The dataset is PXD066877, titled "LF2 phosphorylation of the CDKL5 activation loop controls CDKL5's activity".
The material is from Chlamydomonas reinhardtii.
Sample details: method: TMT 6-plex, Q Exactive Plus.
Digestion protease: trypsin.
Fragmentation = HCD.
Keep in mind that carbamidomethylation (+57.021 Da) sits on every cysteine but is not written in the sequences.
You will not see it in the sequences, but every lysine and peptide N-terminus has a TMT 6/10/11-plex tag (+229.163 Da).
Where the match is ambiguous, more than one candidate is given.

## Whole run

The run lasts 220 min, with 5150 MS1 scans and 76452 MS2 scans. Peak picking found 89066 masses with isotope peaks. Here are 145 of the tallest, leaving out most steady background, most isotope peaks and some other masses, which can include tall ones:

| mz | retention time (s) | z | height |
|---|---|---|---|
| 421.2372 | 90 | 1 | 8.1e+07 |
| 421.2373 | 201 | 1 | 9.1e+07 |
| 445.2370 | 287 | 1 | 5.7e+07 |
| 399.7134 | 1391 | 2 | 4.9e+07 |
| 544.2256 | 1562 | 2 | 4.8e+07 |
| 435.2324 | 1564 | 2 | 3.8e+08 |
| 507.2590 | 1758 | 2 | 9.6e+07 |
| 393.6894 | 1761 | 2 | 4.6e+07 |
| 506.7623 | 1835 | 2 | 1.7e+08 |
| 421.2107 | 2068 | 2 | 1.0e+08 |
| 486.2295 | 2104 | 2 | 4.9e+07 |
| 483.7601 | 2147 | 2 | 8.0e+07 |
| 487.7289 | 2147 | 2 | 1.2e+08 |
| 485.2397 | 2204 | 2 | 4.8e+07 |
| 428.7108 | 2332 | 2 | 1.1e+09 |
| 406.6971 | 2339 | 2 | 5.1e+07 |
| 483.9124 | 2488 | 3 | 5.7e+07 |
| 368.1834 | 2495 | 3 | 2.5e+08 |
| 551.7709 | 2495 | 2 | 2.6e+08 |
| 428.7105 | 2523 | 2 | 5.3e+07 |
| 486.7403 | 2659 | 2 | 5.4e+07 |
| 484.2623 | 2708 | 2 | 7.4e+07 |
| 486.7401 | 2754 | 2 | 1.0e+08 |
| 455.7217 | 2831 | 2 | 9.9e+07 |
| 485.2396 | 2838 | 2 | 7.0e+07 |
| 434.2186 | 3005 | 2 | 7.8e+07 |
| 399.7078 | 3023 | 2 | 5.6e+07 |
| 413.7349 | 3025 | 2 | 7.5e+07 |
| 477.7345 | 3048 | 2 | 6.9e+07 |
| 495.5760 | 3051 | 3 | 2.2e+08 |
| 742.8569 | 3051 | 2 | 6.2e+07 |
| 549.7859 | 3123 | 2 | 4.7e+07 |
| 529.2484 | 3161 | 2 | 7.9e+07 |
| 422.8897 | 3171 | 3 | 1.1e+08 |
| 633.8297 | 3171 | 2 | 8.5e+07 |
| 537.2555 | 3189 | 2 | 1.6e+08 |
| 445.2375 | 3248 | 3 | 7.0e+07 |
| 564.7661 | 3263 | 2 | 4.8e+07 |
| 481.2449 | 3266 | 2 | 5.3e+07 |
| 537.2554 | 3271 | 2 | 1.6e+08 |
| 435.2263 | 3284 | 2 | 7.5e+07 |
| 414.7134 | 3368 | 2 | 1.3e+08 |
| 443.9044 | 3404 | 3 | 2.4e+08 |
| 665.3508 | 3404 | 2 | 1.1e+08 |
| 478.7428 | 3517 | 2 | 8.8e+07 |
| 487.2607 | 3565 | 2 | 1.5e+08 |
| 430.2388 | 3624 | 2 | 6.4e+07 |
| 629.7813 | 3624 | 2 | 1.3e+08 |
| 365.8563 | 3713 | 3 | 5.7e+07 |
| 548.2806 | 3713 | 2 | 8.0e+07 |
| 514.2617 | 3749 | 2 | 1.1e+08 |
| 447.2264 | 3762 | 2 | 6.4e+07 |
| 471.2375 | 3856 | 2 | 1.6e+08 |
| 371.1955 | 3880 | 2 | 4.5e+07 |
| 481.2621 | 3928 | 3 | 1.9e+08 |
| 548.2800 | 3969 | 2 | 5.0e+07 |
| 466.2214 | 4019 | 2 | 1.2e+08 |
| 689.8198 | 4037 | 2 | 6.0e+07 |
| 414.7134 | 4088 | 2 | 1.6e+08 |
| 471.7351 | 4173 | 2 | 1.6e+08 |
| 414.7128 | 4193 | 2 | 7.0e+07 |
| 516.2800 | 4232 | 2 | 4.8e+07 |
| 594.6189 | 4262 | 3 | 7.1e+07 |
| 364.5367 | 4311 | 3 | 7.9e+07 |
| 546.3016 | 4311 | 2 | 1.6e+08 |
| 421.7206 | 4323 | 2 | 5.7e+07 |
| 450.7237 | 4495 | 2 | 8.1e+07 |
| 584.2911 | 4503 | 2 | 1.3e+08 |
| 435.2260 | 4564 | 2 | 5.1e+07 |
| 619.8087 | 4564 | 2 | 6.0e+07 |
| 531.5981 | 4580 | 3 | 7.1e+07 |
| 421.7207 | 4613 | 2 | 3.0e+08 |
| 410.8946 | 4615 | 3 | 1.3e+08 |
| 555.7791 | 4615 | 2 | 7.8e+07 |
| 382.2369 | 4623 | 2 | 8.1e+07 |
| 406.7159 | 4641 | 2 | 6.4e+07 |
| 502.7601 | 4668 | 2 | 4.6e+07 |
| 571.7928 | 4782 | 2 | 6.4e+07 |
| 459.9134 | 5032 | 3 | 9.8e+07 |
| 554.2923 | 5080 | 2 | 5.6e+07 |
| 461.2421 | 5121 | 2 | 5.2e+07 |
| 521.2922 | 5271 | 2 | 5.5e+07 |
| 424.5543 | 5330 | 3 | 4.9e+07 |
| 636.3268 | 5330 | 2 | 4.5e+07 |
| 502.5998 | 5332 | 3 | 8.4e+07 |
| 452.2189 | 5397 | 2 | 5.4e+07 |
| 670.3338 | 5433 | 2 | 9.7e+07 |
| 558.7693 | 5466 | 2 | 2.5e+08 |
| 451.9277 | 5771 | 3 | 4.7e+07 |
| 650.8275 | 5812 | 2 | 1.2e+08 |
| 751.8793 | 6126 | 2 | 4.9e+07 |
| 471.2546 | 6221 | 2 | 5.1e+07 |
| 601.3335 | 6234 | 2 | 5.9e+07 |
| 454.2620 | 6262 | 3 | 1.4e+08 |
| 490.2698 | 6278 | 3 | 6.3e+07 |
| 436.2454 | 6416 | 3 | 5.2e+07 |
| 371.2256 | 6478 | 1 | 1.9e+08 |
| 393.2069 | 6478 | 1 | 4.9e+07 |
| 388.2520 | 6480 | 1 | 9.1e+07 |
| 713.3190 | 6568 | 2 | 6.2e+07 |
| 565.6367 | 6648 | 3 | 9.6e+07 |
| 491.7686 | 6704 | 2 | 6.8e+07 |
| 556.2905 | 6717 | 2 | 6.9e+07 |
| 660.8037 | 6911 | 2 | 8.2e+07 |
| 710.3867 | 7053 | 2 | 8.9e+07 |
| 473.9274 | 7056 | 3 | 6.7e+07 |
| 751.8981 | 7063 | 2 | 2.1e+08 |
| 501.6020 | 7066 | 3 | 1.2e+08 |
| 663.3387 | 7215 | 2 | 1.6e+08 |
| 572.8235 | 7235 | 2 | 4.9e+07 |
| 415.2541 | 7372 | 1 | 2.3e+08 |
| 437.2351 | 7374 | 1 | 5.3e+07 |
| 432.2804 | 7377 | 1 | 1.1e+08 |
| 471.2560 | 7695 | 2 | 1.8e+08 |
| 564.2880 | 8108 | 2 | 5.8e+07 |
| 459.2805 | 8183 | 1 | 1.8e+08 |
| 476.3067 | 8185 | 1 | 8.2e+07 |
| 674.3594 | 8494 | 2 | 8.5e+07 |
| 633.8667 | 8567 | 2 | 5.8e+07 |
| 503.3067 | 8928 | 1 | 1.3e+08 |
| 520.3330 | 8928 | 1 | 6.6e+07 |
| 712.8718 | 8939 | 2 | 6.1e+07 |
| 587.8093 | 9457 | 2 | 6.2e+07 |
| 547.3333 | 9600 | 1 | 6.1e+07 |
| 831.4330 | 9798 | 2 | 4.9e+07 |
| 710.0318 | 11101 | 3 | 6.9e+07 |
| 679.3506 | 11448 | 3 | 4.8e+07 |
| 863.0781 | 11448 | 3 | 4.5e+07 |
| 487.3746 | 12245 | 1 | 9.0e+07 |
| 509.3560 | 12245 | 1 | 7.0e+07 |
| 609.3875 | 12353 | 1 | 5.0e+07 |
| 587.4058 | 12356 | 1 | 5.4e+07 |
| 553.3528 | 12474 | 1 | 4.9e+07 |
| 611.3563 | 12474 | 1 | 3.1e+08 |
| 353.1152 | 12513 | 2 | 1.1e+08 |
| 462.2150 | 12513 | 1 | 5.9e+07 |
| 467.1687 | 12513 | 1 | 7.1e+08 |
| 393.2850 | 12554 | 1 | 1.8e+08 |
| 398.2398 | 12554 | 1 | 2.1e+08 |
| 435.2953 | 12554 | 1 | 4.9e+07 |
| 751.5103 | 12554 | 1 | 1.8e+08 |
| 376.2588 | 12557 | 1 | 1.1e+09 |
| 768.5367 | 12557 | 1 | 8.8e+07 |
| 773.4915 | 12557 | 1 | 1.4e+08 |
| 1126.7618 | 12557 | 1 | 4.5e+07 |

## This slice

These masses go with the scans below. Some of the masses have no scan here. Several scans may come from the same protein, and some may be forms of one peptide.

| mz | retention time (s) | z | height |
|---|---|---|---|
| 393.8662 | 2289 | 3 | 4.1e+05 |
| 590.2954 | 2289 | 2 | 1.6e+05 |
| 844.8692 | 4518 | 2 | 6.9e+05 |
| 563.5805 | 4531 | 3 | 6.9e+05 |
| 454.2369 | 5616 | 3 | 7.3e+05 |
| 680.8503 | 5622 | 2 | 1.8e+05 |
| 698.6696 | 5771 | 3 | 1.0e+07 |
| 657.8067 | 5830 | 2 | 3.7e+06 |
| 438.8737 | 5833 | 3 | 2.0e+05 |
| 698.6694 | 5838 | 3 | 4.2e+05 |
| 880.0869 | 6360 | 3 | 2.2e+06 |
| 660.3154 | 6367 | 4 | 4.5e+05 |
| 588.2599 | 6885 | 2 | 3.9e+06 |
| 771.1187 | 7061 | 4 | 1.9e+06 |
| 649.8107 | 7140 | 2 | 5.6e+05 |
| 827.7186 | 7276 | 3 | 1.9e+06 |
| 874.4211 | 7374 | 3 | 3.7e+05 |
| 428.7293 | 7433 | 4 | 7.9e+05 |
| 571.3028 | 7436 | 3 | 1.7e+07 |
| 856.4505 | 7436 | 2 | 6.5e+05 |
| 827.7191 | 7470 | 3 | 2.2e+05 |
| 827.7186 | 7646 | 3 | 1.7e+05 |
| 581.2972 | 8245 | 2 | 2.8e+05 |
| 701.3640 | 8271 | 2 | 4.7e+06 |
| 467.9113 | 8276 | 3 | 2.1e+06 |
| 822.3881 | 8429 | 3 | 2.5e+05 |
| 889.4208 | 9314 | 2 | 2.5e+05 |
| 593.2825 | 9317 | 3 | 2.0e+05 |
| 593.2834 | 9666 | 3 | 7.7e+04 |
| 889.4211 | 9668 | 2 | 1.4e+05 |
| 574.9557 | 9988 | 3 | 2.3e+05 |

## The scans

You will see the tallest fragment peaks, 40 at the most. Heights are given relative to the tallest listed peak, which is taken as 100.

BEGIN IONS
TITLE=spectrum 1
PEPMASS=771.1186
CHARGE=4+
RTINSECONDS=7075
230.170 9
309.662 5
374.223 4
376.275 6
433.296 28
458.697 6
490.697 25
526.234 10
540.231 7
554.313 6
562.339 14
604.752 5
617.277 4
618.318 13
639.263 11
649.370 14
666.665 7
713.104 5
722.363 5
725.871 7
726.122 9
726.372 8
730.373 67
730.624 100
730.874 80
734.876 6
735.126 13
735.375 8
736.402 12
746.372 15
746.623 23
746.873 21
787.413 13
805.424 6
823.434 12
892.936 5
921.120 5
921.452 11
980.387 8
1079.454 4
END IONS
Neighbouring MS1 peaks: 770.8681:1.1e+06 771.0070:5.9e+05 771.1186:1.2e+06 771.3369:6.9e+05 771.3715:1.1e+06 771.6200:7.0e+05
Putative peptide: SGPM(ox)LGAGSGRLERPGGAGGGGGGGS(ph)PSTTGR with an M+1 precursor (35%) or SGPM(ox)LGAGS(ph)GRLERPGGAGGGGGGGSPSTTGR with an M+1 precursor (15%)
Source protein: Spermatogenesis-associated protein 17 (CHLRE_11g482300v5, A0A2K3D8V0), if the peptide is right
Fragments explained for the leading candidate:
746.623  p-H3PO4++++ isotope
746.873  p-H3PO4++++ 2nd isotope
746.372  p-H3PO4++++
618.318  b4+
230.170  intact tag
554.313  b4-CH4SO+
309.662  y6++
374.223  b2+

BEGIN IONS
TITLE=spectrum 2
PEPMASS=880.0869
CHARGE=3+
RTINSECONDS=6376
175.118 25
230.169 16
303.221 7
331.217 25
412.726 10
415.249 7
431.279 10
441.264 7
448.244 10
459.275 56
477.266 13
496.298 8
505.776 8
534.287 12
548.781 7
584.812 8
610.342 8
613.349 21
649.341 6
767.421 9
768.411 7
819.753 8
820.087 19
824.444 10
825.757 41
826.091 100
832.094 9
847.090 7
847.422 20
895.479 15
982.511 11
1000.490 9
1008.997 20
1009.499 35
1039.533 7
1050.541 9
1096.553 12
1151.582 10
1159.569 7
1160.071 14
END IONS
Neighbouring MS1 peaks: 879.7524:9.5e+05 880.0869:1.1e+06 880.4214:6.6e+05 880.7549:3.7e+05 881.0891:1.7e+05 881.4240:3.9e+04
Putative peptide: TQPGPGGASGGM(ox)GATGGPAS(ph)AGGSLRR with an M+1 precursor (50%) or TQPGPGGASGGM(ox)GATGGPASAGGS(ph)LRR with an M+1 precursor (45%)
Source protein: Spermatogenesis-associated protein 17 (CHLRE_11g482300v5, A0A2K3D8V0)
Fragments explained for the leading candidate:
459.275  b2+
175.118  y1+
331.217  b1+
613.349  b4+
847.422  p-H3PO4+++ isotope
230.169  intact tag
895.479  b8+
477.266  y10-H3PO4++
1096.553  b11+
534.287  y12-H3PO4++
982.511  b9+
431.279  a2+
824.444  b7+
767.421  b6+
584.812  y13-H3PO4++
505.776  y11-H3PO4++
1039.533  b10+
441.264  b2-H2O+
847.090  p-H3PO4+++
303.221  a1+

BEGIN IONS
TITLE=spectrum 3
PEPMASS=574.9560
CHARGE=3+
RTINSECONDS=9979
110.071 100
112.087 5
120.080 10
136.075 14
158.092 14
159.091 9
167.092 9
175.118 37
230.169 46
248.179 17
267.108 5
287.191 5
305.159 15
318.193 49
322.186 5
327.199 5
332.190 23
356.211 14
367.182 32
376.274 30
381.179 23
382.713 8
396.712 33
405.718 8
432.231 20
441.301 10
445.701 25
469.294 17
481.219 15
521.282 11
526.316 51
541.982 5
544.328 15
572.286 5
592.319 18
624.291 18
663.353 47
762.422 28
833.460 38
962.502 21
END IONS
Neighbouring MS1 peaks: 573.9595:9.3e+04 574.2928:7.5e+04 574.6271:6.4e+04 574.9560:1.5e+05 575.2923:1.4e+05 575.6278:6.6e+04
Putative peptide: GS(ph)LGHEAVAAAQFR (99%)
Source protein: Pentacotripeptide-repeat region of PRORP domain-containing protein (CHLRE_01g068012v5, A0A2K3E8H3)
Peaks accounted for:
110.071  H immonium
526.316  b4-H3PO4+
663.353  y6+
230.169  intact tag
833.460  y8+
175.118  y1+
396.712  b6-H3PO4++
762.422  y7+
445.701  b6++
381.179  b5++
332.190  b5-H3PO4++
962.502  y9+
432.231  b7-H3PO4++
624.291  b4+
592.319  y5+
469.294  b3-H3PO4+
481.219  b7++
305.159  y2-NH3+
158.092  y1-NH3+
356.211  b2-H3PO4+
521.282  y4+
120.080  F immonium
287.191  b1+
112.087  R-NH3 immonium
322.186  y2+
267.108  int HE

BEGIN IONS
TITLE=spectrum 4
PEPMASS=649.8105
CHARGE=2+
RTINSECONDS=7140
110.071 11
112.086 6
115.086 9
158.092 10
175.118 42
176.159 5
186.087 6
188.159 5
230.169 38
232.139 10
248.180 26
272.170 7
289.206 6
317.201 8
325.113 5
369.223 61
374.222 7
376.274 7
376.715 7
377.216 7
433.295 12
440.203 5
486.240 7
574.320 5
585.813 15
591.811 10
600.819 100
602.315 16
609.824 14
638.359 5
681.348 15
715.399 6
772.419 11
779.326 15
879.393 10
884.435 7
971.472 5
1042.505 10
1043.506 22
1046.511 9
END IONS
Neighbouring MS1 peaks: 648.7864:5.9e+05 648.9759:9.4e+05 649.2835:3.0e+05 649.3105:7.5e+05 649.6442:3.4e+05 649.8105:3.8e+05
Putative peptide: SGPMLGAGS(ph)GR (99%)
Source protein: Spermatogenesis-associated protein 17 (CHLRE_11g482300v5, A0A2K3D8V0)
Peaks accounted for:
600.819  p-H3PO4++
175.118  y1+
230.169  intact tag
602.315  b4+
772.419  b6+
232.139  y2+
158.092  y1-NH3+
317.201  b1+
884.435  y10-H3PO4+
486.240  y6-H3PO4+
374.222  b2+
715.399  b5+
186.087  int GAG
112.086  R-NH3 immonium
289.206  a1+
574.320  a4+

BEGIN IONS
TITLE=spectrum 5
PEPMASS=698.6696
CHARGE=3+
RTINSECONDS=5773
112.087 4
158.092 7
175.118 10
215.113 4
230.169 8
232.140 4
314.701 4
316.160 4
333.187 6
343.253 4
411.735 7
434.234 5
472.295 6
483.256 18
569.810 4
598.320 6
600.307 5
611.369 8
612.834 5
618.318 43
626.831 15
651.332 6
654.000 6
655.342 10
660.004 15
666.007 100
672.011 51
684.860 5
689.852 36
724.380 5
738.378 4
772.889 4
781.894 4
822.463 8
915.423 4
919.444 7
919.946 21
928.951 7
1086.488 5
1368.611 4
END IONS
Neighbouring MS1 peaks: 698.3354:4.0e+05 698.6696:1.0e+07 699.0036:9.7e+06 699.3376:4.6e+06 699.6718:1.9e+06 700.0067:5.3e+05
Putative peptide: LERPGGAGGGGGGGS(ph)PSTTGR (99%)
Source protein: Spermatogenesis-associated protein 17 (CHLRE_11g482300v5, A0A2K3D8V0)
Peaks accounted for:
666.007  p-H3PO4+++
618.318  y6+
689.852  b15-H3PO4++
626.831  b13++
175.118  y1+
655.342  b14++
230.169  intact tag
611.369  b3-NH3+
822.463  b6-NH3+
411.735  b6-NH3++
158.092  y1-NH3+
598.320  b12++
472.295  b2+
333.187  y3+
600.307  y6-H2O+
1086.488  y14-H3PO4+
434.234  y4+
314.701  b3++
738.378  b16-H3PO4++
781.894  b17-H3PO4++
232.140  y2+
343.253  b1+
112.087  R-NH3 immonium
1368.611  y18-H3PO4+
569.810  b11++
915.423  y11-H3PO4+
316.160  y3-NH3+
215.113  y2-NH3+

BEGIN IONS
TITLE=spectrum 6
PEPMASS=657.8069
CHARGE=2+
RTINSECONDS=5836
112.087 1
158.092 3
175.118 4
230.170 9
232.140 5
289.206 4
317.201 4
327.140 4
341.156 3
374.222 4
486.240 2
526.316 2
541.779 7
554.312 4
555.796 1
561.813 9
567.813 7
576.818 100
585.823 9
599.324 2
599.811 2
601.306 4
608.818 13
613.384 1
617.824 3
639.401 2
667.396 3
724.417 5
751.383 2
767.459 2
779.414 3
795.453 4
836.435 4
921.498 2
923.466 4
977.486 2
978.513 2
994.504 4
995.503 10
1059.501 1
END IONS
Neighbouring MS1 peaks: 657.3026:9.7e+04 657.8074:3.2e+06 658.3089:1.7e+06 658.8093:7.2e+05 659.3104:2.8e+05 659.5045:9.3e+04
Relative to scan 4, this peptide measures about 15.99 Da heavier. Recurring here: that scan's b1+, b2+, y1+ and y2+.
Putative peptide: SGPM(ox)LGAGS(ph)GR (99%)
Source protein: Spermatogenesis-associated protein 17 (CHLRE_11g482300v5, A0A2K3D8V0)
Peaks accounted for:
608.818  p-H3PO4++
230.170  intact tag
232.140  y2+
724.417  b6-CH4SO+
289.206  a1+
175.118  y1+
554.312  b4-CH4SO+
317.201  b1+
374.222  b2+
795.453  b7-CH4SO+
667.396  b5-CH4SO+
158.092  y1-NH3+
486.240  y6-H3PO4+
599.324  y7-H3PO4+
112.087  R-NH3 immonium

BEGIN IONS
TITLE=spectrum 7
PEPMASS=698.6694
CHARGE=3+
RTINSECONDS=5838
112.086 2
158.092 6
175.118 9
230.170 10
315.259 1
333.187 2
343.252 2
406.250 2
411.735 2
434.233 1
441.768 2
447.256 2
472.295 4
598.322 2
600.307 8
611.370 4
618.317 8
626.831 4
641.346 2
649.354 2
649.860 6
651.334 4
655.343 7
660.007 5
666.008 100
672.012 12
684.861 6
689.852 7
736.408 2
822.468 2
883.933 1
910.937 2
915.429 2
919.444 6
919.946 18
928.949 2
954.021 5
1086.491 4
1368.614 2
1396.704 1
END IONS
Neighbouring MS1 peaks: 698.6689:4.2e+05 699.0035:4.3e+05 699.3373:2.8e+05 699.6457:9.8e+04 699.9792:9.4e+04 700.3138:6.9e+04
The same precursor as scan 5. Recurring here: scan 5's b2+, b12++, b13++, b14++, y1+, y3+, y4+ and y6+.
Putative peptide: LERPGGAGGGGGGGS(ph)PSTTGR (98%)
Source protein: Spermatogenesis-associated protein 17 (CHLRE_11g482300v5, A0A2K3D8V0)
Peaks accounted for:
666.008  p-H3PO4+++
230.170  intact tag
175.118  y1+
618.317  y6+
600.307  y6-H2O+
689.852  b15-H3PO4++
655.343  b14++
158.092  y1-NH3+
472.295  b2+
626.831  b13++
611.370  b3-NH3+
1086.491  y14-H3PO4+
112.086  R-NH3 immonium
915.429  y11-H3PO4+
822.468  b6-NH3+
333.187  y3+
411.735  b6-NH3++
598.322  b12++
1368.614  y18-H3PO4+
447.256  b7-NH3++
343.252  b1+
434.233  y4+
315.259  a1+

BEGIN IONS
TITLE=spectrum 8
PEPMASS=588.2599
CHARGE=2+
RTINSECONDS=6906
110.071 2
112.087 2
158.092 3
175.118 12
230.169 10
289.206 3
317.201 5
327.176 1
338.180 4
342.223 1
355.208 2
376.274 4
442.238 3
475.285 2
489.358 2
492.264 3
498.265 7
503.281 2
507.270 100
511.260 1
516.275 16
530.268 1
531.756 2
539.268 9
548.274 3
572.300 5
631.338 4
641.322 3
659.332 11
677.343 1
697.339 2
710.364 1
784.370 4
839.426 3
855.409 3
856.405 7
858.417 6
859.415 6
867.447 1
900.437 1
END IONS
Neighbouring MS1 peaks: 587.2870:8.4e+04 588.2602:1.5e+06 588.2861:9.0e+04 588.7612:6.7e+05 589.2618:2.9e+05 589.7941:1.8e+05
Putative peptide: SWS(ph)SPM(ox)R (45%) or SWSS(ph)PM(ox)R (25%)
Source protein: Uncharacterized protein (CHLRE_16g683147v5, A0A2K3CW18), if the peptide is right
Fragments explained for the leading candidate:
175.118  y1+
659.332  b4-H3PO4+
230.169  intact tag
539.268  p-H3PO4++
317.201  b1+
572.300  b3-H3PO4+
442.238  y4-CH4SO+
289.206  a1+
158.092  y1-NH3+
475.285  a2+
355.208  y3-CH4SO+
503.281  b2+
112.087  R-NH3 immonium

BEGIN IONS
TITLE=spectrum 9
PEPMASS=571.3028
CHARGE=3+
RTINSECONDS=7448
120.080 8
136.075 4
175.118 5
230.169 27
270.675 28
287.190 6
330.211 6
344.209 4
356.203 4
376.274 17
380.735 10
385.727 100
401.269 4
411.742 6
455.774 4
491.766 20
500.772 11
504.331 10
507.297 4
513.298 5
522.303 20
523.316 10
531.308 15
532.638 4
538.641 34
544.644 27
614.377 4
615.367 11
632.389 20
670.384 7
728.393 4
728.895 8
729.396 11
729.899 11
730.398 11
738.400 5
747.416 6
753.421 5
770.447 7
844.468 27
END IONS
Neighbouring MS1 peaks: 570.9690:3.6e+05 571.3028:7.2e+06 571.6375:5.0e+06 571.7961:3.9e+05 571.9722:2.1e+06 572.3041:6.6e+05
Putative peptide: GPRFT(ph)PDQQK (99%)
Source protein: Spermatogenesis-associated protein 17 (CHLRE_11g482300v5, A0A2K3D8V0)
Peaks accounted for:
385.727  b5-H3PO4++
538.641  p-H3PO4+++
270.675  b3++
230.169  intact tag
844.468  y5+
632.389  y3+
491.766  b7-H3PO4++
376.274  y1+
615.367  y3-NH3+
504.331  y2+
523.316  b3-NH3+
120.080  F immonium
670.384  b4-NH3+
770.447  b5-H3PO4+
747.416  y4+
287.190  b1+
344.209  b4++
614.377  y3-H2O+

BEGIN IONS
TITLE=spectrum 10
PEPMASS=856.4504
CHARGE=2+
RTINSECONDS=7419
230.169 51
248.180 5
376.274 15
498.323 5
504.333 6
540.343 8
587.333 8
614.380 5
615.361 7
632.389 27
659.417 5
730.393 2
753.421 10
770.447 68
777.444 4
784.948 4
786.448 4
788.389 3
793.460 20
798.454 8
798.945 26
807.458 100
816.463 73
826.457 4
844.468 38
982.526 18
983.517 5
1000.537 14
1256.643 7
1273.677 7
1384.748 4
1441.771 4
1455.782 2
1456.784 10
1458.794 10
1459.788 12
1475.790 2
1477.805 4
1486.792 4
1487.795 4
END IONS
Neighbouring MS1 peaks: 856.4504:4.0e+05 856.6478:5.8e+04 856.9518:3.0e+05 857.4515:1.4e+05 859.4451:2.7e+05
Same neutral mass as scan 9, in a different charge state and at about the same time. Recurring here: scan 9's y1+, y2+, y3+ and y5+.
Putative peptide: GPRFT(ph)PDQQK (99%)
Source protein: Spermatogenesis-associated protein 17 (CHLRE_11g482300v5, A0A2K3D8V0)
Peaks accounted for:
807.458  p-H3PO4++
770.447  b5-H3PO4+
230.169  intact tag
844.468  y5+
632.389  y3+
982.526  b7-H3PO4+
376.274  y1+
540.343  b3+
615.361  y3-NH3+
504.333  y2+
614.380  y3-H2O+
826.457  y5-H2O+
730.393  y4-NH3+

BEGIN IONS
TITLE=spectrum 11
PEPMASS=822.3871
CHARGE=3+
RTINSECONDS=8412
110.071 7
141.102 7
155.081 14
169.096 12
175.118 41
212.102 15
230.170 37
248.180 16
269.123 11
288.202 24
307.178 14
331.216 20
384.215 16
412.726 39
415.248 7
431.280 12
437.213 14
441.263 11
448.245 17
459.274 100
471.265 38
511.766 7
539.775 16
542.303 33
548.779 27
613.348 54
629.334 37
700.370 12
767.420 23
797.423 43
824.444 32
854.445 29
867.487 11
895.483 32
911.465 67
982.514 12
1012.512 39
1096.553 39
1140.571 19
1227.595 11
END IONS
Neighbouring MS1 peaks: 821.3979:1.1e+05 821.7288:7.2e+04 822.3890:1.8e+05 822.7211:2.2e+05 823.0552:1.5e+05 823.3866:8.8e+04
Putative peptide: TQPGPGGASGGMGATGGPASAGGS(ph)LR (99%)
Source protein: Spermatogenesis-associated protein 17 (CHLRE_11g482300v5, A0A2K3D8V0)
Peaks accounted for:
459.274  b2+
911.465  y11-H3PO4+
613.348  b4+
797.423  y9-H3PO4+
175.118  y1+
1096.553  b11+
1012.512  y12-H3PO4+
471.265  y5-H3PO4+
230.170  intact tag
629.334  y7-H3PO4+
542.303  y6-H3PO4+
824.444  b7+
895.483  b8+
854.445  y10-H3PO4+
288.202  y2+
767.420  b6+
331.216  b1+
1140.571  y14-H3PO4+
212.102  int GPG
155.081  int PG
437.213  int PGPGGA
700.370  y8-H3PO4+
169.096  int PA
431.280  a2+
982.514  b9+
867.487  a8+
1227.595  b12+
441.263  b2-H2O+
269.123  int GPGG
141.102  int PA-CO

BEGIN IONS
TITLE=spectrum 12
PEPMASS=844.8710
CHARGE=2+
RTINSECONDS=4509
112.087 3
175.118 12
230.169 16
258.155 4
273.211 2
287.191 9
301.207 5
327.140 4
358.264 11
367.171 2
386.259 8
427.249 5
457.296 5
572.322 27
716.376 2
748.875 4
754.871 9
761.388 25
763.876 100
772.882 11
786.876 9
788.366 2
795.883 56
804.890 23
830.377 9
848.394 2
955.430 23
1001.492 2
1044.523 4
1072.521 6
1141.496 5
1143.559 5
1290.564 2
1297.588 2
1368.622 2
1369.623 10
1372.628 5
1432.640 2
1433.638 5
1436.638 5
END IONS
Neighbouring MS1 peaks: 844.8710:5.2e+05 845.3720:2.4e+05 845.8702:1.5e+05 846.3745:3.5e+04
Putative peptide: GVADGSGGGGGAAGS(ph)M(ox)R (99%)
Source protein: Uncharacterized protein (CHLRE_16g683147v5, A0A2K3CW18)
Peaks accounted for:
795.883  p-H3PO4++
572.322  b4+
230.169  intact tag
175.118  y1+
358.264  a2+
287.191  b1+
386.259  b2+
1072.521  b12+
457.296  b3+
1143.559  b13+
258.155  y2-CH4SO+
1044.523  a12+
112.087  R-NH3 immonium
716.376  b6+

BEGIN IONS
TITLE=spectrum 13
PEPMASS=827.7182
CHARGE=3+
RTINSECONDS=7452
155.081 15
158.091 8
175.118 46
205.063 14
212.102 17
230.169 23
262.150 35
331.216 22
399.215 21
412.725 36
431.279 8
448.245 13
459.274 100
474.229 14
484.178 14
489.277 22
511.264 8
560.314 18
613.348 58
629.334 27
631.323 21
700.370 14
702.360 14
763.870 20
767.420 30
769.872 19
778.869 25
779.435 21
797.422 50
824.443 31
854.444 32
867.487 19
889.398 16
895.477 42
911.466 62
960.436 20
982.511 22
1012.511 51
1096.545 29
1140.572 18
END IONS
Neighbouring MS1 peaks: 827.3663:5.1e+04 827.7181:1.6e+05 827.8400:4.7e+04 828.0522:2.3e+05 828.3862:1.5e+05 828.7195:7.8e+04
Against scan 11, the neutral mass is about 15.99 Da heavier. The peaks in common include that scan's b2+, b4+, b6+, b7+, b8+, b9+, b11+ and y1+.
Putative peptide: TQPGPGGASGGM(ox)GATGGPAS(ph)AGGSLR (99%)
Source protein: Spermatogenesis-associated protein 17 (CHLRE_11g482300v5, A0A2K3D8V0)
Peaks accounted for:
459.274  b2+
911.466  y11-H3PO4+
613.348  b4+
1012.511  y12-H3PO4+
797.422  y9-H3PO4+
175.118  y1+
895.477  b8+
854.444  y10-H3PO4+
824.443  b7+
767.420  b6+
1096.545  b11+
629.334  y7-H3PO4+
230.169  intact tag
331.216  b1+
489.277  y5+
982.511  b9+
399.215  y9-H3PO4++
867.487  a8+
1140.572  y14-H3PO4+
560.314  y6+
212.102  int GPG
155.081  int PG
700.370  y8-H3PO4+
205.063  int GM(ox)
158.091  y1-NH3+
431.279  a2+

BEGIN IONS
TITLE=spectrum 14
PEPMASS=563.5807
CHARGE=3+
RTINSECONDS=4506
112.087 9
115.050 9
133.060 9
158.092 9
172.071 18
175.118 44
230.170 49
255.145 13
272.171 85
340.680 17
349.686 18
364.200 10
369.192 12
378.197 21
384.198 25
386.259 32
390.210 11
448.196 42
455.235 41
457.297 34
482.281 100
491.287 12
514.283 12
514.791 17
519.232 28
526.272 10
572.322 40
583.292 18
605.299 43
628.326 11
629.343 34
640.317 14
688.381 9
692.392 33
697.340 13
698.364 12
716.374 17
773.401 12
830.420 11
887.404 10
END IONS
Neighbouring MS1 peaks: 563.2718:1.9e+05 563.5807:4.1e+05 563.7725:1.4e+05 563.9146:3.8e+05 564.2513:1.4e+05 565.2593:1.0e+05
Same neutral mass as scan 12, at another charge and at about the same time. Recurring here: that scan's b2+, b3+, b4+, b6+ and y1+.
Putative peptide: GVADGSGGGGGAAGS(ph)M(ox)R (99%)
Source protein: Uncharacterized protein (CHLRE_16g683147v5, A0A2K3CW18)
Peaks accounted for:
230.170  intact tag
175.118  y1+
448.196  y4-H3PO4+
572.322  b4+
457.297  b3+
629.343  b5+
386.259  b2+
519.232  y5-H3PO4+
172.071  int GGG
716.374  b6+
698.364  b6-H2O+
773.401  b7+
830.420  b8+
688.381  a6+
158.092  y1-NH3+
112.087  R-NH3 immonium

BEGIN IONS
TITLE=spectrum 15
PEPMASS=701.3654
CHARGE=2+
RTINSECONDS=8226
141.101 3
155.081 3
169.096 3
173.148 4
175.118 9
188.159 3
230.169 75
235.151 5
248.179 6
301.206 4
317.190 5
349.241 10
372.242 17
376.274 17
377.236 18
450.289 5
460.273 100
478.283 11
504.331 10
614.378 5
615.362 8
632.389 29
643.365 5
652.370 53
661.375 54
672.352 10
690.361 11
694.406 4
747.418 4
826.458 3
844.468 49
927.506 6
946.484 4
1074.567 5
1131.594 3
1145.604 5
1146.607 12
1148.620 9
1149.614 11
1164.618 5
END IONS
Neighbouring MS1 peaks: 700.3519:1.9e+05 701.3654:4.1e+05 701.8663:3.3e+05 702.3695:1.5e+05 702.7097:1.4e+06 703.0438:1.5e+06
Against scan 10, the neutral mass is about 310.17 Da lighter. Shared peaks include scan 10's y1+, y2+, y3+ and y5+.
Putative peptide: FT(ph)PDQQK (99%)
Source protein: Spermatogenesis-associated protein 17 (CHLRE_11g482300v5, A0A2K3D8V0)
Peaks accounted for:
460.273  b2-H3PO4+
230.169  intact tag
652.370  p-H3PO4++
844.468  y5+
632.389  y3+
377.236  b1+
376.274  y1+
349.241  a1+
504.331  y2+
672.352  b4-H3PO4+
615.362  y3-NH3+
927.506  y6-H3PO4+
614.378  y3-H2O+
747.418  y4+
826.458  y5-H2O+

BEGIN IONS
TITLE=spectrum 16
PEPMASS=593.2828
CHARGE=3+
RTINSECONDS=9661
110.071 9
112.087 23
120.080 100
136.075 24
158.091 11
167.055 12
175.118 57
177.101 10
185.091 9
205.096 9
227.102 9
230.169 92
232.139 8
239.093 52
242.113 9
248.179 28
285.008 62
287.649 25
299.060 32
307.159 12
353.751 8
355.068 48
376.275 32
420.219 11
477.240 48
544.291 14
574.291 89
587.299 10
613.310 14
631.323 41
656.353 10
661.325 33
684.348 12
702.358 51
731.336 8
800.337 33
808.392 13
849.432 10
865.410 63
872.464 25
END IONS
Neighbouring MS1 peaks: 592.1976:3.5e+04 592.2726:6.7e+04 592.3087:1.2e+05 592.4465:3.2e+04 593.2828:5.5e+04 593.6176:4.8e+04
Putative peptide: SGTS(ph)SALGFSPGSTGR (35%) or SGT(ph)SSALGFSPGSTGR (30%) or S(ph)GTSSALGFSPGSTGR (20%) or SGTSS(ph)ALGFSPGSTGR (15%)
Source protein: Uncharacterized protein (CHLRE_16g683147v5, A0A2K3CW18)
Fragments explained for the leading candidate:
120.080  F immonium
230.169  intact tag
574.291  y6+
865.410  y9+
175.118  y1+
702.358  b6-H3PO4+
477.240  y5+
631.323  b5-H3PO4+
800.337  b6+
661.325  y7+
872.464  b8-H3PO4+
287.649  y6++
112.087  R-NH3 immonium
544.291  b4-H3PO4+
808.392  y8+
158.091  y1-NH3+
420.219  y4+
177.101  int GF-CO
185.091  int SP
205.096  int GF
242.113  int SPG
232.139  y2+

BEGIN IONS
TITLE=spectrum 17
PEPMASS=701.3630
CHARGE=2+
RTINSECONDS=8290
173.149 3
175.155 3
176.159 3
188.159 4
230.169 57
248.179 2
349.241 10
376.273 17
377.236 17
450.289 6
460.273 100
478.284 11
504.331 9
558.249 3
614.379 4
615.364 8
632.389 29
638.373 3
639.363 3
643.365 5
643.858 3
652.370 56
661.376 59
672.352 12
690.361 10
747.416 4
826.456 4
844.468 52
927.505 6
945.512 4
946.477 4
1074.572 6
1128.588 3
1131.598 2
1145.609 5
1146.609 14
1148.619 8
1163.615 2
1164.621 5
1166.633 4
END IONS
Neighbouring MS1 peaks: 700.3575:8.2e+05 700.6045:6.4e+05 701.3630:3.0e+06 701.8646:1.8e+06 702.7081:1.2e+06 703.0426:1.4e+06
The same precursor as scan 15. Shared peaks include scan 15's b1+, y1+, y2+, y3+, y4+ and y5+.
Putative peptide: FT(ph)PDQQK (99%)
Source protein: Spermatogenesis-associated protein 17 (CHLRE_11g482300v5, A0A2K3D8V0)
Peaks accounted for:
460.273  b2-H3PO4+
230.169  intact tag
652.370  p-H3PO4++
844.468  y5+
632.389  y3+
377.236  b1+
376.273  y1+
672.352  b4-H3PO4+
349.241  a1+
504.331  y2+
615.364  y3-NH3+
927.505  y6-H3PO4+
747.416  y4+
614.379  y3-H2O+
826.456  y5-H2O+
558.249  b2+

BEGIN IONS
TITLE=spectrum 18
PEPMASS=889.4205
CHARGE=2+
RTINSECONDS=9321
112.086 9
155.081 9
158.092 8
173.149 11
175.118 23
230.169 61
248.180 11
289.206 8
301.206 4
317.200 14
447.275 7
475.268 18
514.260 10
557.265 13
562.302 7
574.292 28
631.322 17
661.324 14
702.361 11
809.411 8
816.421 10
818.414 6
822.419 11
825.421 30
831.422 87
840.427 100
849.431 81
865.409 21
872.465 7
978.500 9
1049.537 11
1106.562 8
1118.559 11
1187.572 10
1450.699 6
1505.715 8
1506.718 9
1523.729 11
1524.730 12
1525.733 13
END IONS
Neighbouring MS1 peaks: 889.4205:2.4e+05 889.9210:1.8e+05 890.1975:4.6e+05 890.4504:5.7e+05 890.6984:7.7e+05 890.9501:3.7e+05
Putative peptide: SGTSS(ph)ALGFSPGSTGR (98%)
Source protein: Uncharacterized protein (CHLRE_16g683147v5, A0A2K3CW18)
Peaks accounted for:
840.427  p-H3PO4++
230.169  intact tag
574.292  y6+
175.118  y1+
865.409  y9+
475.268  b3+
631.322  b5-H3PO4+
317.200  b1+
661.324  y7+
557.265  y6-NH3+
1049.537  y11+
1118.559  y12-H3PO4+
702.361  b6-H3PO4+
155.081  int PG
112.086  R-NH3 immonium
978.500  y10+
1506.718  b15-H3PO4+ isotope
158.092  y1-NH3+
289.206  a1+
1505.715  b15-H3PO4+
1106.562  b10-H3PO4+
562.302  b4+
447.275  a3+
872.465  b8-H3PO4+

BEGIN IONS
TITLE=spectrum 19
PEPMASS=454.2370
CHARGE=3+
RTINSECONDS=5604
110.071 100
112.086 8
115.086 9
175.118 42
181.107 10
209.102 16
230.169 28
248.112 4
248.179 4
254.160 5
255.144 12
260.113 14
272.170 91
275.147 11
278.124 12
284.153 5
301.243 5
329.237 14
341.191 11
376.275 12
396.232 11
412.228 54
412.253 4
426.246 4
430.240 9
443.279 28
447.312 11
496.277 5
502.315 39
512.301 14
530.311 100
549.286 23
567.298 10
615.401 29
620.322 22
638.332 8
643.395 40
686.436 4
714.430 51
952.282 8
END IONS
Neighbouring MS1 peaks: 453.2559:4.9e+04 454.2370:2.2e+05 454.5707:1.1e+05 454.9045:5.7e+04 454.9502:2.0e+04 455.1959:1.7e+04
Putative peptide: VGGSIAHAS(ph)PR (99%)
Source protein: Uncharacterized protein (CHLRE_03g170050v5, A8IES9)
Peaks accounted for:
530.311  b4+
110.071  H immonium
272.170  y2+
412.228  y4-H3PO4+
714.430  b6+
175.118  y1+
643.395  b5+
502.315  a4+
615.401  a5+
230.169  intact tag
443.279  b3+
549.286  y5-H3PO4+
620.322  y6-H3PO4+
209.102  int AH
329.237  b1+
512.301  b4-H2O+
255.144  y2-NH3+
275.147  y5-H3PO4++
341.191  y3-H3PO4+
181.107  int AH-CO
112.086  R-NH3 immonium
301.243  a1+
254.160  y2-H2O+
496.277  b9-H3PO4++
686.436  a6+
426.246  b7++

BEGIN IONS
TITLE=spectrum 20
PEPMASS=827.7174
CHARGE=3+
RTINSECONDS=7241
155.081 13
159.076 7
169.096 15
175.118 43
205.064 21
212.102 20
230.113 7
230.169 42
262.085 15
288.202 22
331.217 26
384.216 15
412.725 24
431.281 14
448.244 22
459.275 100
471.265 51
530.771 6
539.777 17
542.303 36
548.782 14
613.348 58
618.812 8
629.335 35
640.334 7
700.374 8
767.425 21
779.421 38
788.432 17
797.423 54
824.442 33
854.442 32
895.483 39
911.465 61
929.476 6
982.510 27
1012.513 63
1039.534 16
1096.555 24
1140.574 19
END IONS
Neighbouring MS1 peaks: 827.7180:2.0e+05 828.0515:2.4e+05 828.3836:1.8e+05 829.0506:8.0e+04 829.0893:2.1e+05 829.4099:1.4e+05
Same precursor as scan 13, but 4 min earlier. A modification may sit on another residue here, which would move the fragments between the two sites. The peaks in common include scan 13's b2+, b4+, b6+, b7+, b8+, b9+, b11+ and y1+.
Putative peptide: TQPGPGGASGGM(ox)GATGGPASAGGS(ph)LR (99%)
Source protein: Spermatogenesis-associated protein 17 (CHLRE_11g482300v5, A0A2K3D8V0)
Peaks accounted for:
459.275  b2+
1012.513  y12-H3PO4+
911.465  y11-H3PO4+
613.348  b4+
797.423  y9-H3PO4+
471.265  y5-H3PO4+
175.118  y1+
230.169  intact tag
895.483  b8+
542.303  y6-H3PO4+
629.335  y7-H3PO4+
824.442  b7+
854.442  y10-H3PO4+
982.510  b9+
331.217  b1+
1096.555  b11+
288.202  y2+
205.064  int GM(ox)
767.425  b6+
212.102  int GPG
1140.574  y14-H3PO4+
1039.534  b10+
262.085  int GGM(ox)
169.096  int PA
431.281  a2+
155.081  int PG
700.374  y8-H3PO4+
159.076  int AS
230.113  int GAT

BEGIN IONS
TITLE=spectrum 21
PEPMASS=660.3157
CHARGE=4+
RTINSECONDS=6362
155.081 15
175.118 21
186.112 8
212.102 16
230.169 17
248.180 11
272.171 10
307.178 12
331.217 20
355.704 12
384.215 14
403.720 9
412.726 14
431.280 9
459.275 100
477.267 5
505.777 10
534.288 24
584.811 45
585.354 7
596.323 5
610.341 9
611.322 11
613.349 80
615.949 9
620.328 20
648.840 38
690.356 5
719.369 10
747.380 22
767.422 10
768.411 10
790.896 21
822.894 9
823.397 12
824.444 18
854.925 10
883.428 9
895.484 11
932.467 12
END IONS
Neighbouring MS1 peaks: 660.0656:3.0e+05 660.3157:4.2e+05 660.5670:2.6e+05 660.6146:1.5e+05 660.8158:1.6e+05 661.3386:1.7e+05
Putative peptide: TQPGPGGASGGM(ox)GATGGPAS(ph)AGGSLRR with an M+1 precursor (50%) or TQPGPGGASGGM(ox)GATGGPASAGGS(ph)LRR with an M+1 precursor (50%)
Source protein: Spermatogenesis-associated protein 17 (CHLRE_11g482300v5, A0A2K3D8V0)
Fragments explained for the leading candidate:
459.275  b2+
613.349  b4+
584.811  y13-H3PO4++
648.840  y15-H3PO4++
534.288  y12-H3PO4++
175.118  y1+
620.328  y14-H3PO4++
331.217  b1+
824.444  b7+
230.169  intact tag
212.102  int GPG
155.081  int PG
823.397  y19-H3PO4++ isotope
895.484  b8+
767.422  b6+
505.777  y11-H3PO4++
822.894  y19-H3PO4++
431.280  a2+
585.354  a4+
477.267  y10-H3PO4++
596.323  b4-NH3+

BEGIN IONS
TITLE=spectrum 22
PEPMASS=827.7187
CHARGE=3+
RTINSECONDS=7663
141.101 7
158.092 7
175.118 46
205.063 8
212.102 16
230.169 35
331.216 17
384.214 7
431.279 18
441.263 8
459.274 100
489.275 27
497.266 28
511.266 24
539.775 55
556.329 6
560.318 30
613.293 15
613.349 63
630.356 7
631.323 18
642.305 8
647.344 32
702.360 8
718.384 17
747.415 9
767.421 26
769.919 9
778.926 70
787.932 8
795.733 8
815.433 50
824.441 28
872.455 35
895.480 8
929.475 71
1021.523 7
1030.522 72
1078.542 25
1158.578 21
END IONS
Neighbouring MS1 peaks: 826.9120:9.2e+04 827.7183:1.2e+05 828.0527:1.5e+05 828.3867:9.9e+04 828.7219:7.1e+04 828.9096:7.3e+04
The same precursor as scan 13, but 4 min later. A modification may sit on another residue here, which would move the fragments between the two sites. The peaks in common include that scan's b2+, b4+, b6+, b7+, b8+, y1+, y5+ and y6+.
Putative peptide: TQPGPGGAS(ph)GGM(ox)GATGGPASAGGSLR (99%)
Source protein: Spermatogenesis-associated protein 17 (CHLRE_11g482300v5, A0A2K3D8V0)
Peaks accounted for:
459.274  b2+
1030.522  y12+
929.475  y11+
613.349  b4+
815.433  y9+
175.118  y1+
230.169  intact tag
872.455  y10+
647.344  y7+
560.318  y6+
824.441  b7+
489.275  y5+
767.421  b6+
1078.542  b11-H3PO4+
1158.578  y14+
431.279  a2+
331.216  b1+
718.384  y8+
212.102  int GPG
205.063  int GM(ox)
441.263  b2-H2O+
895.480  b8+
158.092  y1-NH3+
1021.523  b10-H3PO4+
556.329  b3+

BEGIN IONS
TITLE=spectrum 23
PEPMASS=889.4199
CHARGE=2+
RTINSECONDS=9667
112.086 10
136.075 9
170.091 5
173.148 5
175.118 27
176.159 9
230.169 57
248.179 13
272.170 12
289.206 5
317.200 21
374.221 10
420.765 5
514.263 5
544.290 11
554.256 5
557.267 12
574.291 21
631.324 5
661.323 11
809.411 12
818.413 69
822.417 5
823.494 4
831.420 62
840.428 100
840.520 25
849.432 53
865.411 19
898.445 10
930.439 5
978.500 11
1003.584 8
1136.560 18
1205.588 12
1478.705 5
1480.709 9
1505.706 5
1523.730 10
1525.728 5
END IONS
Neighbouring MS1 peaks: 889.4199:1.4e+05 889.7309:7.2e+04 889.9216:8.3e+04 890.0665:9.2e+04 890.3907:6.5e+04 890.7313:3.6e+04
Same precursor as scan 18, but 6 min later. A modification may sit on another residue here, which would move the fragments between the two sites. Recurring here: that scan's b1+, y1+, y6+, y7+, y9+ and y10+.
Putative peptide: SGTS(ph)SALGFSPGSTGR (90%)
Source protein: Uncharacterized protein (CHLRE_16g683147v5, A0A2K3CW18)
Peaks accounted for:
840.428  p-H3PO4++
230.169  intact tag
175.118  y1+
574.291  y6+
317.200  b1+
865.411  y9+
1136.560  y12+
1205.588  y13-H3PO4+
557.267  y6-NH3+
978.500  y10+
544.290  b4-H3PO4+
661.323  y7+
112.086  R-NH3 immonium
374.221  b2+
631.324  b5-H3PO4+
289.206  a1+

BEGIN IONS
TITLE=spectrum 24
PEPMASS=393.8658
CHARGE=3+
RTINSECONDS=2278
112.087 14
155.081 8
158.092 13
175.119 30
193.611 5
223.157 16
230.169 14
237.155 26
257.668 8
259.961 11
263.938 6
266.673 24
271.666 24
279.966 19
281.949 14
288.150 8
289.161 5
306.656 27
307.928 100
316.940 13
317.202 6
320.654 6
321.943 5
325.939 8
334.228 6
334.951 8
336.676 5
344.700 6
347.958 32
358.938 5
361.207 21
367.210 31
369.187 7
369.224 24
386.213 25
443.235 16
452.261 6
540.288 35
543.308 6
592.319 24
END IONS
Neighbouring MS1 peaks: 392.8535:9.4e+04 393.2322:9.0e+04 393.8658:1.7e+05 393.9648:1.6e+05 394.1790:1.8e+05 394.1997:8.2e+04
Putative peptide: SRS(ph)PGPGGR (99%)
Source protein: Uncharacterized protein (CHLRE_16g683147v5, A0A2K3CW18)
Peaks accounted for:
540.288  y6+
175.119  y1+
237.155  b2++
386.213  y4+
271.666  b3-H3PO4++
361.207  p-H3PO4+++
443.235  y5+
230.169  intact tag
112.087  R-NH3 immonium
158.092  y1-NH3+
320.654  b3++
317.202  b1+
193.611  y4++
289.161  y3+

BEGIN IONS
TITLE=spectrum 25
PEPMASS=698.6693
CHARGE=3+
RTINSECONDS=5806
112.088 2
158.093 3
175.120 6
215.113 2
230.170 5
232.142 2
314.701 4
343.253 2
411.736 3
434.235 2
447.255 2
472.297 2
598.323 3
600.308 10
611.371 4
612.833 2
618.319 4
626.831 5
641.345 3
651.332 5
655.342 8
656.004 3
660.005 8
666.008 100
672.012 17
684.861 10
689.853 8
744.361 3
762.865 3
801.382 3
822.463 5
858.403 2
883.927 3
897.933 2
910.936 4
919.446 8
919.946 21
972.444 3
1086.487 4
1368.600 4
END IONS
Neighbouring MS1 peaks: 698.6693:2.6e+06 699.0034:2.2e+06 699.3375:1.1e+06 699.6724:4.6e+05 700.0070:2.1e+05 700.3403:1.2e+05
Same precursor as scan 7. Shared peaks include that scan's b1+, b2+, b12++, b13++, b14++, y1+, y4+ and y6+.
Putative peptide: LERPGGAGGGGGGGS(ph)PSTTGR (99%)
Source protein: Spermatogenesis-associated protein 17 (CHLRE_11g482300v5, A0A2K3D8V0)
Peaks accounted for:
666.008  p-H3PO4+++
600.308  y6-H2O+
655.342  b14++
689.853  b15-H3PO4++
175.120  y1+
230.170  intact tag
626.831  b13++
822.463  b6-NH3+
618.319  y6+
611.371  b3-NH3+
314.701  b3++
1086.487  y14-H3PO4+
411.736  b6-NH3++
158.093  y1-NH3+
801.382  y9-H3PO4+
598.323  b12++
972.444  y12-H3PO4+
744.361  y8-H3PO4+
762.865  y19-H3PO4++
858.403  y10-H3PO4+
434.235  y4+
472.297  b2+
447.255  b7-NH3++
112.088  R-NH3 immonium
215.113  y2-NH3+
343.253  b1+
232.142  y2+

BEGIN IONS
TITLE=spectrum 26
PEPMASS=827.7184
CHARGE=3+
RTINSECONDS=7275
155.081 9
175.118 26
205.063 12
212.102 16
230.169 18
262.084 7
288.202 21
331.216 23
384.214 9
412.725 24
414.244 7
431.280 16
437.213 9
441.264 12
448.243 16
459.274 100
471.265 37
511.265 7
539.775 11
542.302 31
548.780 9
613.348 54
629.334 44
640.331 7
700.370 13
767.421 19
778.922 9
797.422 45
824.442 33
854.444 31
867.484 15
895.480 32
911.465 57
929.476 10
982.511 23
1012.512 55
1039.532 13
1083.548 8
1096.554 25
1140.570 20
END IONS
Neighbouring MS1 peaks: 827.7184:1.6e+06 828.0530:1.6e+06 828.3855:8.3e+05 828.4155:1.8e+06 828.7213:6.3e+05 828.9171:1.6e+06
Same precursor as scan 13, but 3 min earlier. A modification may sit on another residue here, which would move the fragments between the two sites. The peaks in common include that scan's b2+, b4+, b6+, b7+, b8+, b9+, b11+ and y1+.
Putative peptide: TQPGPGGASGGM(ox)GATGGPASAGGS(ph)LR (99%)
Source protein: Spermatogenesis-associated protein 17 (CHLRE_11g482300v5, A0A2K3D8V0)
Peaks accounted for:
459.274  b2+
911.465  y11-H3PO4+
1012.512  y12-H3PO4+
613.348  b4+
797.422  y9-H3PO4+
629.334  y7-H3PO4+
471.265  y5-H3PO4+
824.442  b7+
895.480  b8+
542.302  y6-H3PO4+
854.444  y10-H3PO4+
175.118  y1+
1096.554  b11+
331.216  b1+
982.511  b9+
288.202  y2+
1140.570  y14-H3PO4+
767.421  b6+
230.169  intact tag
212.102  int GPG
431.280  a2+
867.484  a8+
700.370  y8-H3PO4+
1039.532  b10+
441.264  b2-H2O+
205.063  int GM(ox)
155.081  int PG
437.213  int PGPGGA
1083.548  y13-H3PO4+
414.244  y4-H3PO4+
262.084  int GGM(ox)

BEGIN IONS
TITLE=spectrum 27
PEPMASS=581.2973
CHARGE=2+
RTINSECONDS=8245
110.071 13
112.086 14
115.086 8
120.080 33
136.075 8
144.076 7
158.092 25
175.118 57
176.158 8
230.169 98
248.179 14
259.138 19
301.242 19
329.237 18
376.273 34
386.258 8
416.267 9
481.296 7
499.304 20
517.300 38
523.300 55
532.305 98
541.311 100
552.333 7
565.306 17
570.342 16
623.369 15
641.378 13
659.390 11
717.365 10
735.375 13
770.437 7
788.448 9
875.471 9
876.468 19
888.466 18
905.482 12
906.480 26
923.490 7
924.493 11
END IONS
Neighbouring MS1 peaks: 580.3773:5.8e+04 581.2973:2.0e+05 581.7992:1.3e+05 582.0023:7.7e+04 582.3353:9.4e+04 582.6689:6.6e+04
Putative peptide: VST(ph)AAFTR (95%)
Source protein: Spermatogenesis-associated protein 17 (CHLRE_11g482300v5, A0A2K3D8V0)
Peaks accounted for:
532.305  p-H3PO4++
230.169  intact tag
175.118  y1+
120.080  F immonium
158.092  y1-NH3+
499.304  b3-H3PO4+
301.242  a1+
259.138  y2-NH3+
329.237  b1+
565.306  y5+
570.342  b4-H3PO4+
112.086  R-NH3 immonium
641.378  b5-H3PO4+
735.375  y7-H3PO4+
416.267  b2+
788.448  b6-H3PO4+

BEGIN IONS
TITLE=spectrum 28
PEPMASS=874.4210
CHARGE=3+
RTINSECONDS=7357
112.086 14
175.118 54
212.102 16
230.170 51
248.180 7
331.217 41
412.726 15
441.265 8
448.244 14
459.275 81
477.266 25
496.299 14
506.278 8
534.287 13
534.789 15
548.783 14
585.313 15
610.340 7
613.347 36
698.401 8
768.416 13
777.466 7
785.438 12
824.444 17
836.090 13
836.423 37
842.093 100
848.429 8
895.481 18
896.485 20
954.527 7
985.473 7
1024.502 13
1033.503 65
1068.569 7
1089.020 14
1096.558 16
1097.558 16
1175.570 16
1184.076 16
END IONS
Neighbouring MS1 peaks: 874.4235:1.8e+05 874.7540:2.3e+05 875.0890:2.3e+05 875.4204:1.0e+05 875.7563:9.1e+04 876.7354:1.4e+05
Against scan 11, this peptide measures about 156.10 Da heavier. Recurring here: scan 11's b1+, b2+, b4+, b7+, b8+, b11+ and y1+.
Putative peptide: TQPGPGGASGGMGATGGPASAGGS(ph)LRR (75%) or TQPGPGGASGGMGATGGPAS(ph)AGGSLRR (15%)
Source protein: Spermatogenesis-associated protein 17 (CHLRE_11g482300v5, A0A2K3D8V0)
Fragments explained for the leading candidate:
459.275  b2+
175.118  y1+
230.170  intact tag
331.217  b1+
613.347  b4+
477.266  y10-H3PO4++
896.485  b8+ isotope
895.481  b8+
824.444  b7+
1097.558  b11+ isotope
212.102  int GPG
1096.558  b11+
534.789  y12-H3PO4++ isotope
112.086  R-NH3 immonium
534.287  y12-H3PO4++
785.438  y8-H3PO4+
441.265  b2-H2O+
698.401  y7-H3PO4+

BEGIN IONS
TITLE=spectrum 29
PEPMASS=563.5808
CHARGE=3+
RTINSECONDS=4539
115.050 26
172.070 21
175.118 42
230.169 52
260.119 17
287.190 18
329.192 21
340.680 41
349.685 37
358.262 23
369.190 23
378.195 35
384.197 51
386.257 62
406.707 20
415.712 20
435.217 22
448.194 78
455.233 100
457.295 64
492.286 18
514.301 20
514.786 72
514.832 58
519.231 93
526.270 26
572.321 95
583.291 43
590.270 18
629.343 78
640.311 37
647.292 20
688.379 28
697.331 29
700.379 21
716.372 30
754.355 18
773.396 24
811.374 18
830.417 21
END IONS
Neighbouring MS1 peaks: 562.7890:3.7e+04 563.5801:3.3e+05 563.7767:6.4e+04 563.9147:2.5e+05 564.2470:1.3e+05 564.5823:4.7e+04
The same precursor as scan 14. The peaks in common include scan 14's b2+, b3+, b4+, b5+, b6+, b7+, b8+ and y1+.
Putative peptide: GVADGSGGGGGAAGS(ph)M(ox)R (99%)
Source protein: Uncharacterized protein (CHLRE_16g683147v5, A0A2K3CW18)
Peaks accounted for:
572.321  b4+
519.231  y5-H3PO4+
629.343  b5+
448.194  y4-H3PO4+
457.295  b3+
386.257  b2+
230.169  intact tag
175.118  y1+
716.372  b6+
688.379  a6+
115.050  int GG
773.396  b7+
358.262  a2+
172.070  int GGG
830.417  b8+
647.292  y7-H3PO4+
590.270  y6-H3PO4+
287.190  b1+
260.119  y5-H3PO4++

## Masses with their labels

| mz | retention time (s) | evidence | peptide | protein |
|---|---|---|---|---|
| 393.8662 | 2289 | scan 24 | SRS(ph)PGPGGR | Uncharacterized protein (A0A2K3CW18) |
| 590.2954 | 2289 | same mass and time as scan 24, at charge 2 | SRS(ph)PGPGGR | Uncharacterized protein (A0A2K3CW18) |
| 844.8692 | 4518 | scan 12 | GVADGSGGGGGAAGS(ph)M(ox)R | Uncharacterized protein (A0A2K3CW18) |
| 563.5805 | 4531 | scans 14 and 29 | GVADGSGGGGGAAGS(ph)M(ox)R | Uncharacterized protein (A0A2K3CW18) |
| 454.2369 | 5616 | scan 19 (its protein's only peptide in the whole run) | VGGSIAHAS(ph)PR | Uncharacterized protein (A8IES9) (rests on one peptide) |
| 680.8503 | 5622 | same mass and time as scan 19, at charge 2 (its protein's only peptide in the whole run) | VGGSIAHAS(ph)PR | Uncharacterized protein (A8IES9) (rests on one peptide) |
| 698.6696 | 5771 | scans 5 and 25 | LERPGGAGGGGGGGS(ph)PSTTGR | Spermatogenesis-associated protein 17 (A0A2K3D8V0) |
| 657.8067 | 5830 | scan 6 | SGPM(ox)LGAGS(ph)GR | Spermatogenesis-associated protein 17 (A0A2K3D8V0) |
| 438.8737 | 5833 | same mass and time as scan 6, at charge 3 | SGPM(ox)LGAGS(ph)GR | Spermatogenesis-associated protein 17 (A0A2K3D8V0) |
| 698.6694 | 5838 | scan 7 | LERPGGAGGGGGGGS(ph)PSTTGR | Spermatogenesis-associated protein 17 (A0A2K3D8V0) |
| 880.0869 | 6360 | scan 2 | TQPGPGGASGGM(ox)GATGGPAS(ph)AGGSLRR with an M+1 precursor (site uncertain) | Spermatogenesis-associated protein 17 (A0A2K3D8V0) |
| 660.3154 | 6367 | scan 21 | TQPGPGGASGGM(ox)GATGGPAS(ph)AGGSLRR with an M+1 precursor (site uncertain) | Spermatogenesis-associated protein 17 (A0A2K3D8V0) |
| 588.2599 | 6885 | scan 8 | SWS(ph)SPM(ox)R (only a guess) | Uncharacterized protein (A0A2K3CW18), if the peptide is right |
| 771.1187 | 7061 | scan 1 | SGPM(ox)LGAGSGRLERPGGAGGGGGGGS(ph)PSTTGR with an M+1 precursor (only a guess) | Spermatogenesis-associated protein 17 (A0A2K3D8V0), if the peptide is right |
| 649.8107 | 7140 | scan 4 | SGPMLGAGS(ph)GR | Spermatogenesis-associated protein 17 (A0A2K3D8V0) |
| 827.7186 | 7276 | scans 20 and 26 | TQPGPGGASGGM(ox)GATGGPASAGGS(ph)LR | Spermatogenesis-associated protein 17 (A0A2K3D8V0) |
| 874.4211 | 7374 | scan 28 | TQPGPGGASGGMGATGGPASAGGS(ph)LRR (site uncertain) | Spermatogenesis-associated protein 17 (A0A2K3D8V0) |
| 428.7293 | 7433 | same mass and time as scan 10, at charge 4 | GPRFT(ph)PDQQK | Spermatogenesis-associated protein 17 (A0A2K3D8V0) |
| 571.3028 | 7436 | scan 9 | GPRFT(ph)PDQQK | Spermatogenesis-associated protein 17 (A0A2K3D8V0) |
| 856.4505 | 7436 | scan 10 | GPRFT(ph)PDQQK | Spermatogenesis-associated protein 17 (A0A2K3D8V0) |
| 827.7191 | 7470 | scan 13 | TQPGPGGASGGM(ox)GATGGPAS(ph)AGGSLR | Spermatogenesis-associated protein 17 (A0A2K3D8V0) |
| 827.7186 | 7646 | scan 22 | TQPGPGGAS(ph)GGM(ox)GATGGPASAGGSLR | Spermatogenesis-associated protein 17 (A0A2K3D8V0) |
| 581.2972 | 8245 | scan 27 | VST(ph)AAFTR | Spermatogenesis-associated protein 17 (A0A2K3D8V0) |
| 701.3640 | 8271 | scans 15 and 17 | FT(ph)PDQQK | Spermatogenesis-associated protein 17 (A0A2K3D8V0) |
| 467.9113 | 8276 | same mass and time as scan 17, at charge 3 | FT(ph)PDQQK | Spermatogenesis-associated protein 17 (A0A2K3D8V0) |
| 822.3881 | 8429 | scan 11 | TQPGPGGASGGMGATGGPASAGGS(ph)LR | Spermatogenesis-associated protein 17 (A0A2K3D8V0) |
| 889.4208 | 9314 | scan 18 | SGTSS(ph)ALGFSPGSTGR | Uncharacterized protein (A0A2K3CW18) |
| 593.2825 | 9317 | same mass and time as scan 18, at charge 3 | SGTSS(ph)ALGFSPGSTGR | Uncharacterized protein (A0A2K3CW18) |
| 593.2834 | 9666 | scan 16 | SGTS(ph)SALGFSPGSTGR (site uncertain) | Uncharacterized protein (A0A2K3CW18) |
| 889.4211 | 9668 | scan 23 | SGTS(ph)SALGFSPGSTGR | Uncharacterized protein (A0A2K3CW18) |
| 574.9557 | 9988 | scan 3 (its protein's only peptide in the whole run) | GS(ph)LGHEAVAAAQFR | Pentacotripeptide-repeat region of PRORP domain-containing protein (A0A2K3E8H3) (rests on one peptide) |

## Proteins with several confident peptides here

- Scans 2, 4, 5, 6, 7, 9, 10, 11, 13, 15, 17, 20, 21, 22, 25, 26, 27 and 28: 7 peptides of Spermatogenesis-associated protein 17 (CHLRE_11g482300v5, A0A2K3D8V0). These scans cover residues 231-262, 272-298 and 393-410 of its 427 residues. Scan 1 may belong here too.
- Scans 12, 14, 16, 18, 23, 24 and 29: 3 peptides of Uncharacterized protein (CHLRE_16g683147v5, A0A2K3CW18). These scans cover residues 186-201, 620-636 and 785-793 of its 1488 residues. Scan 8 may belong here too.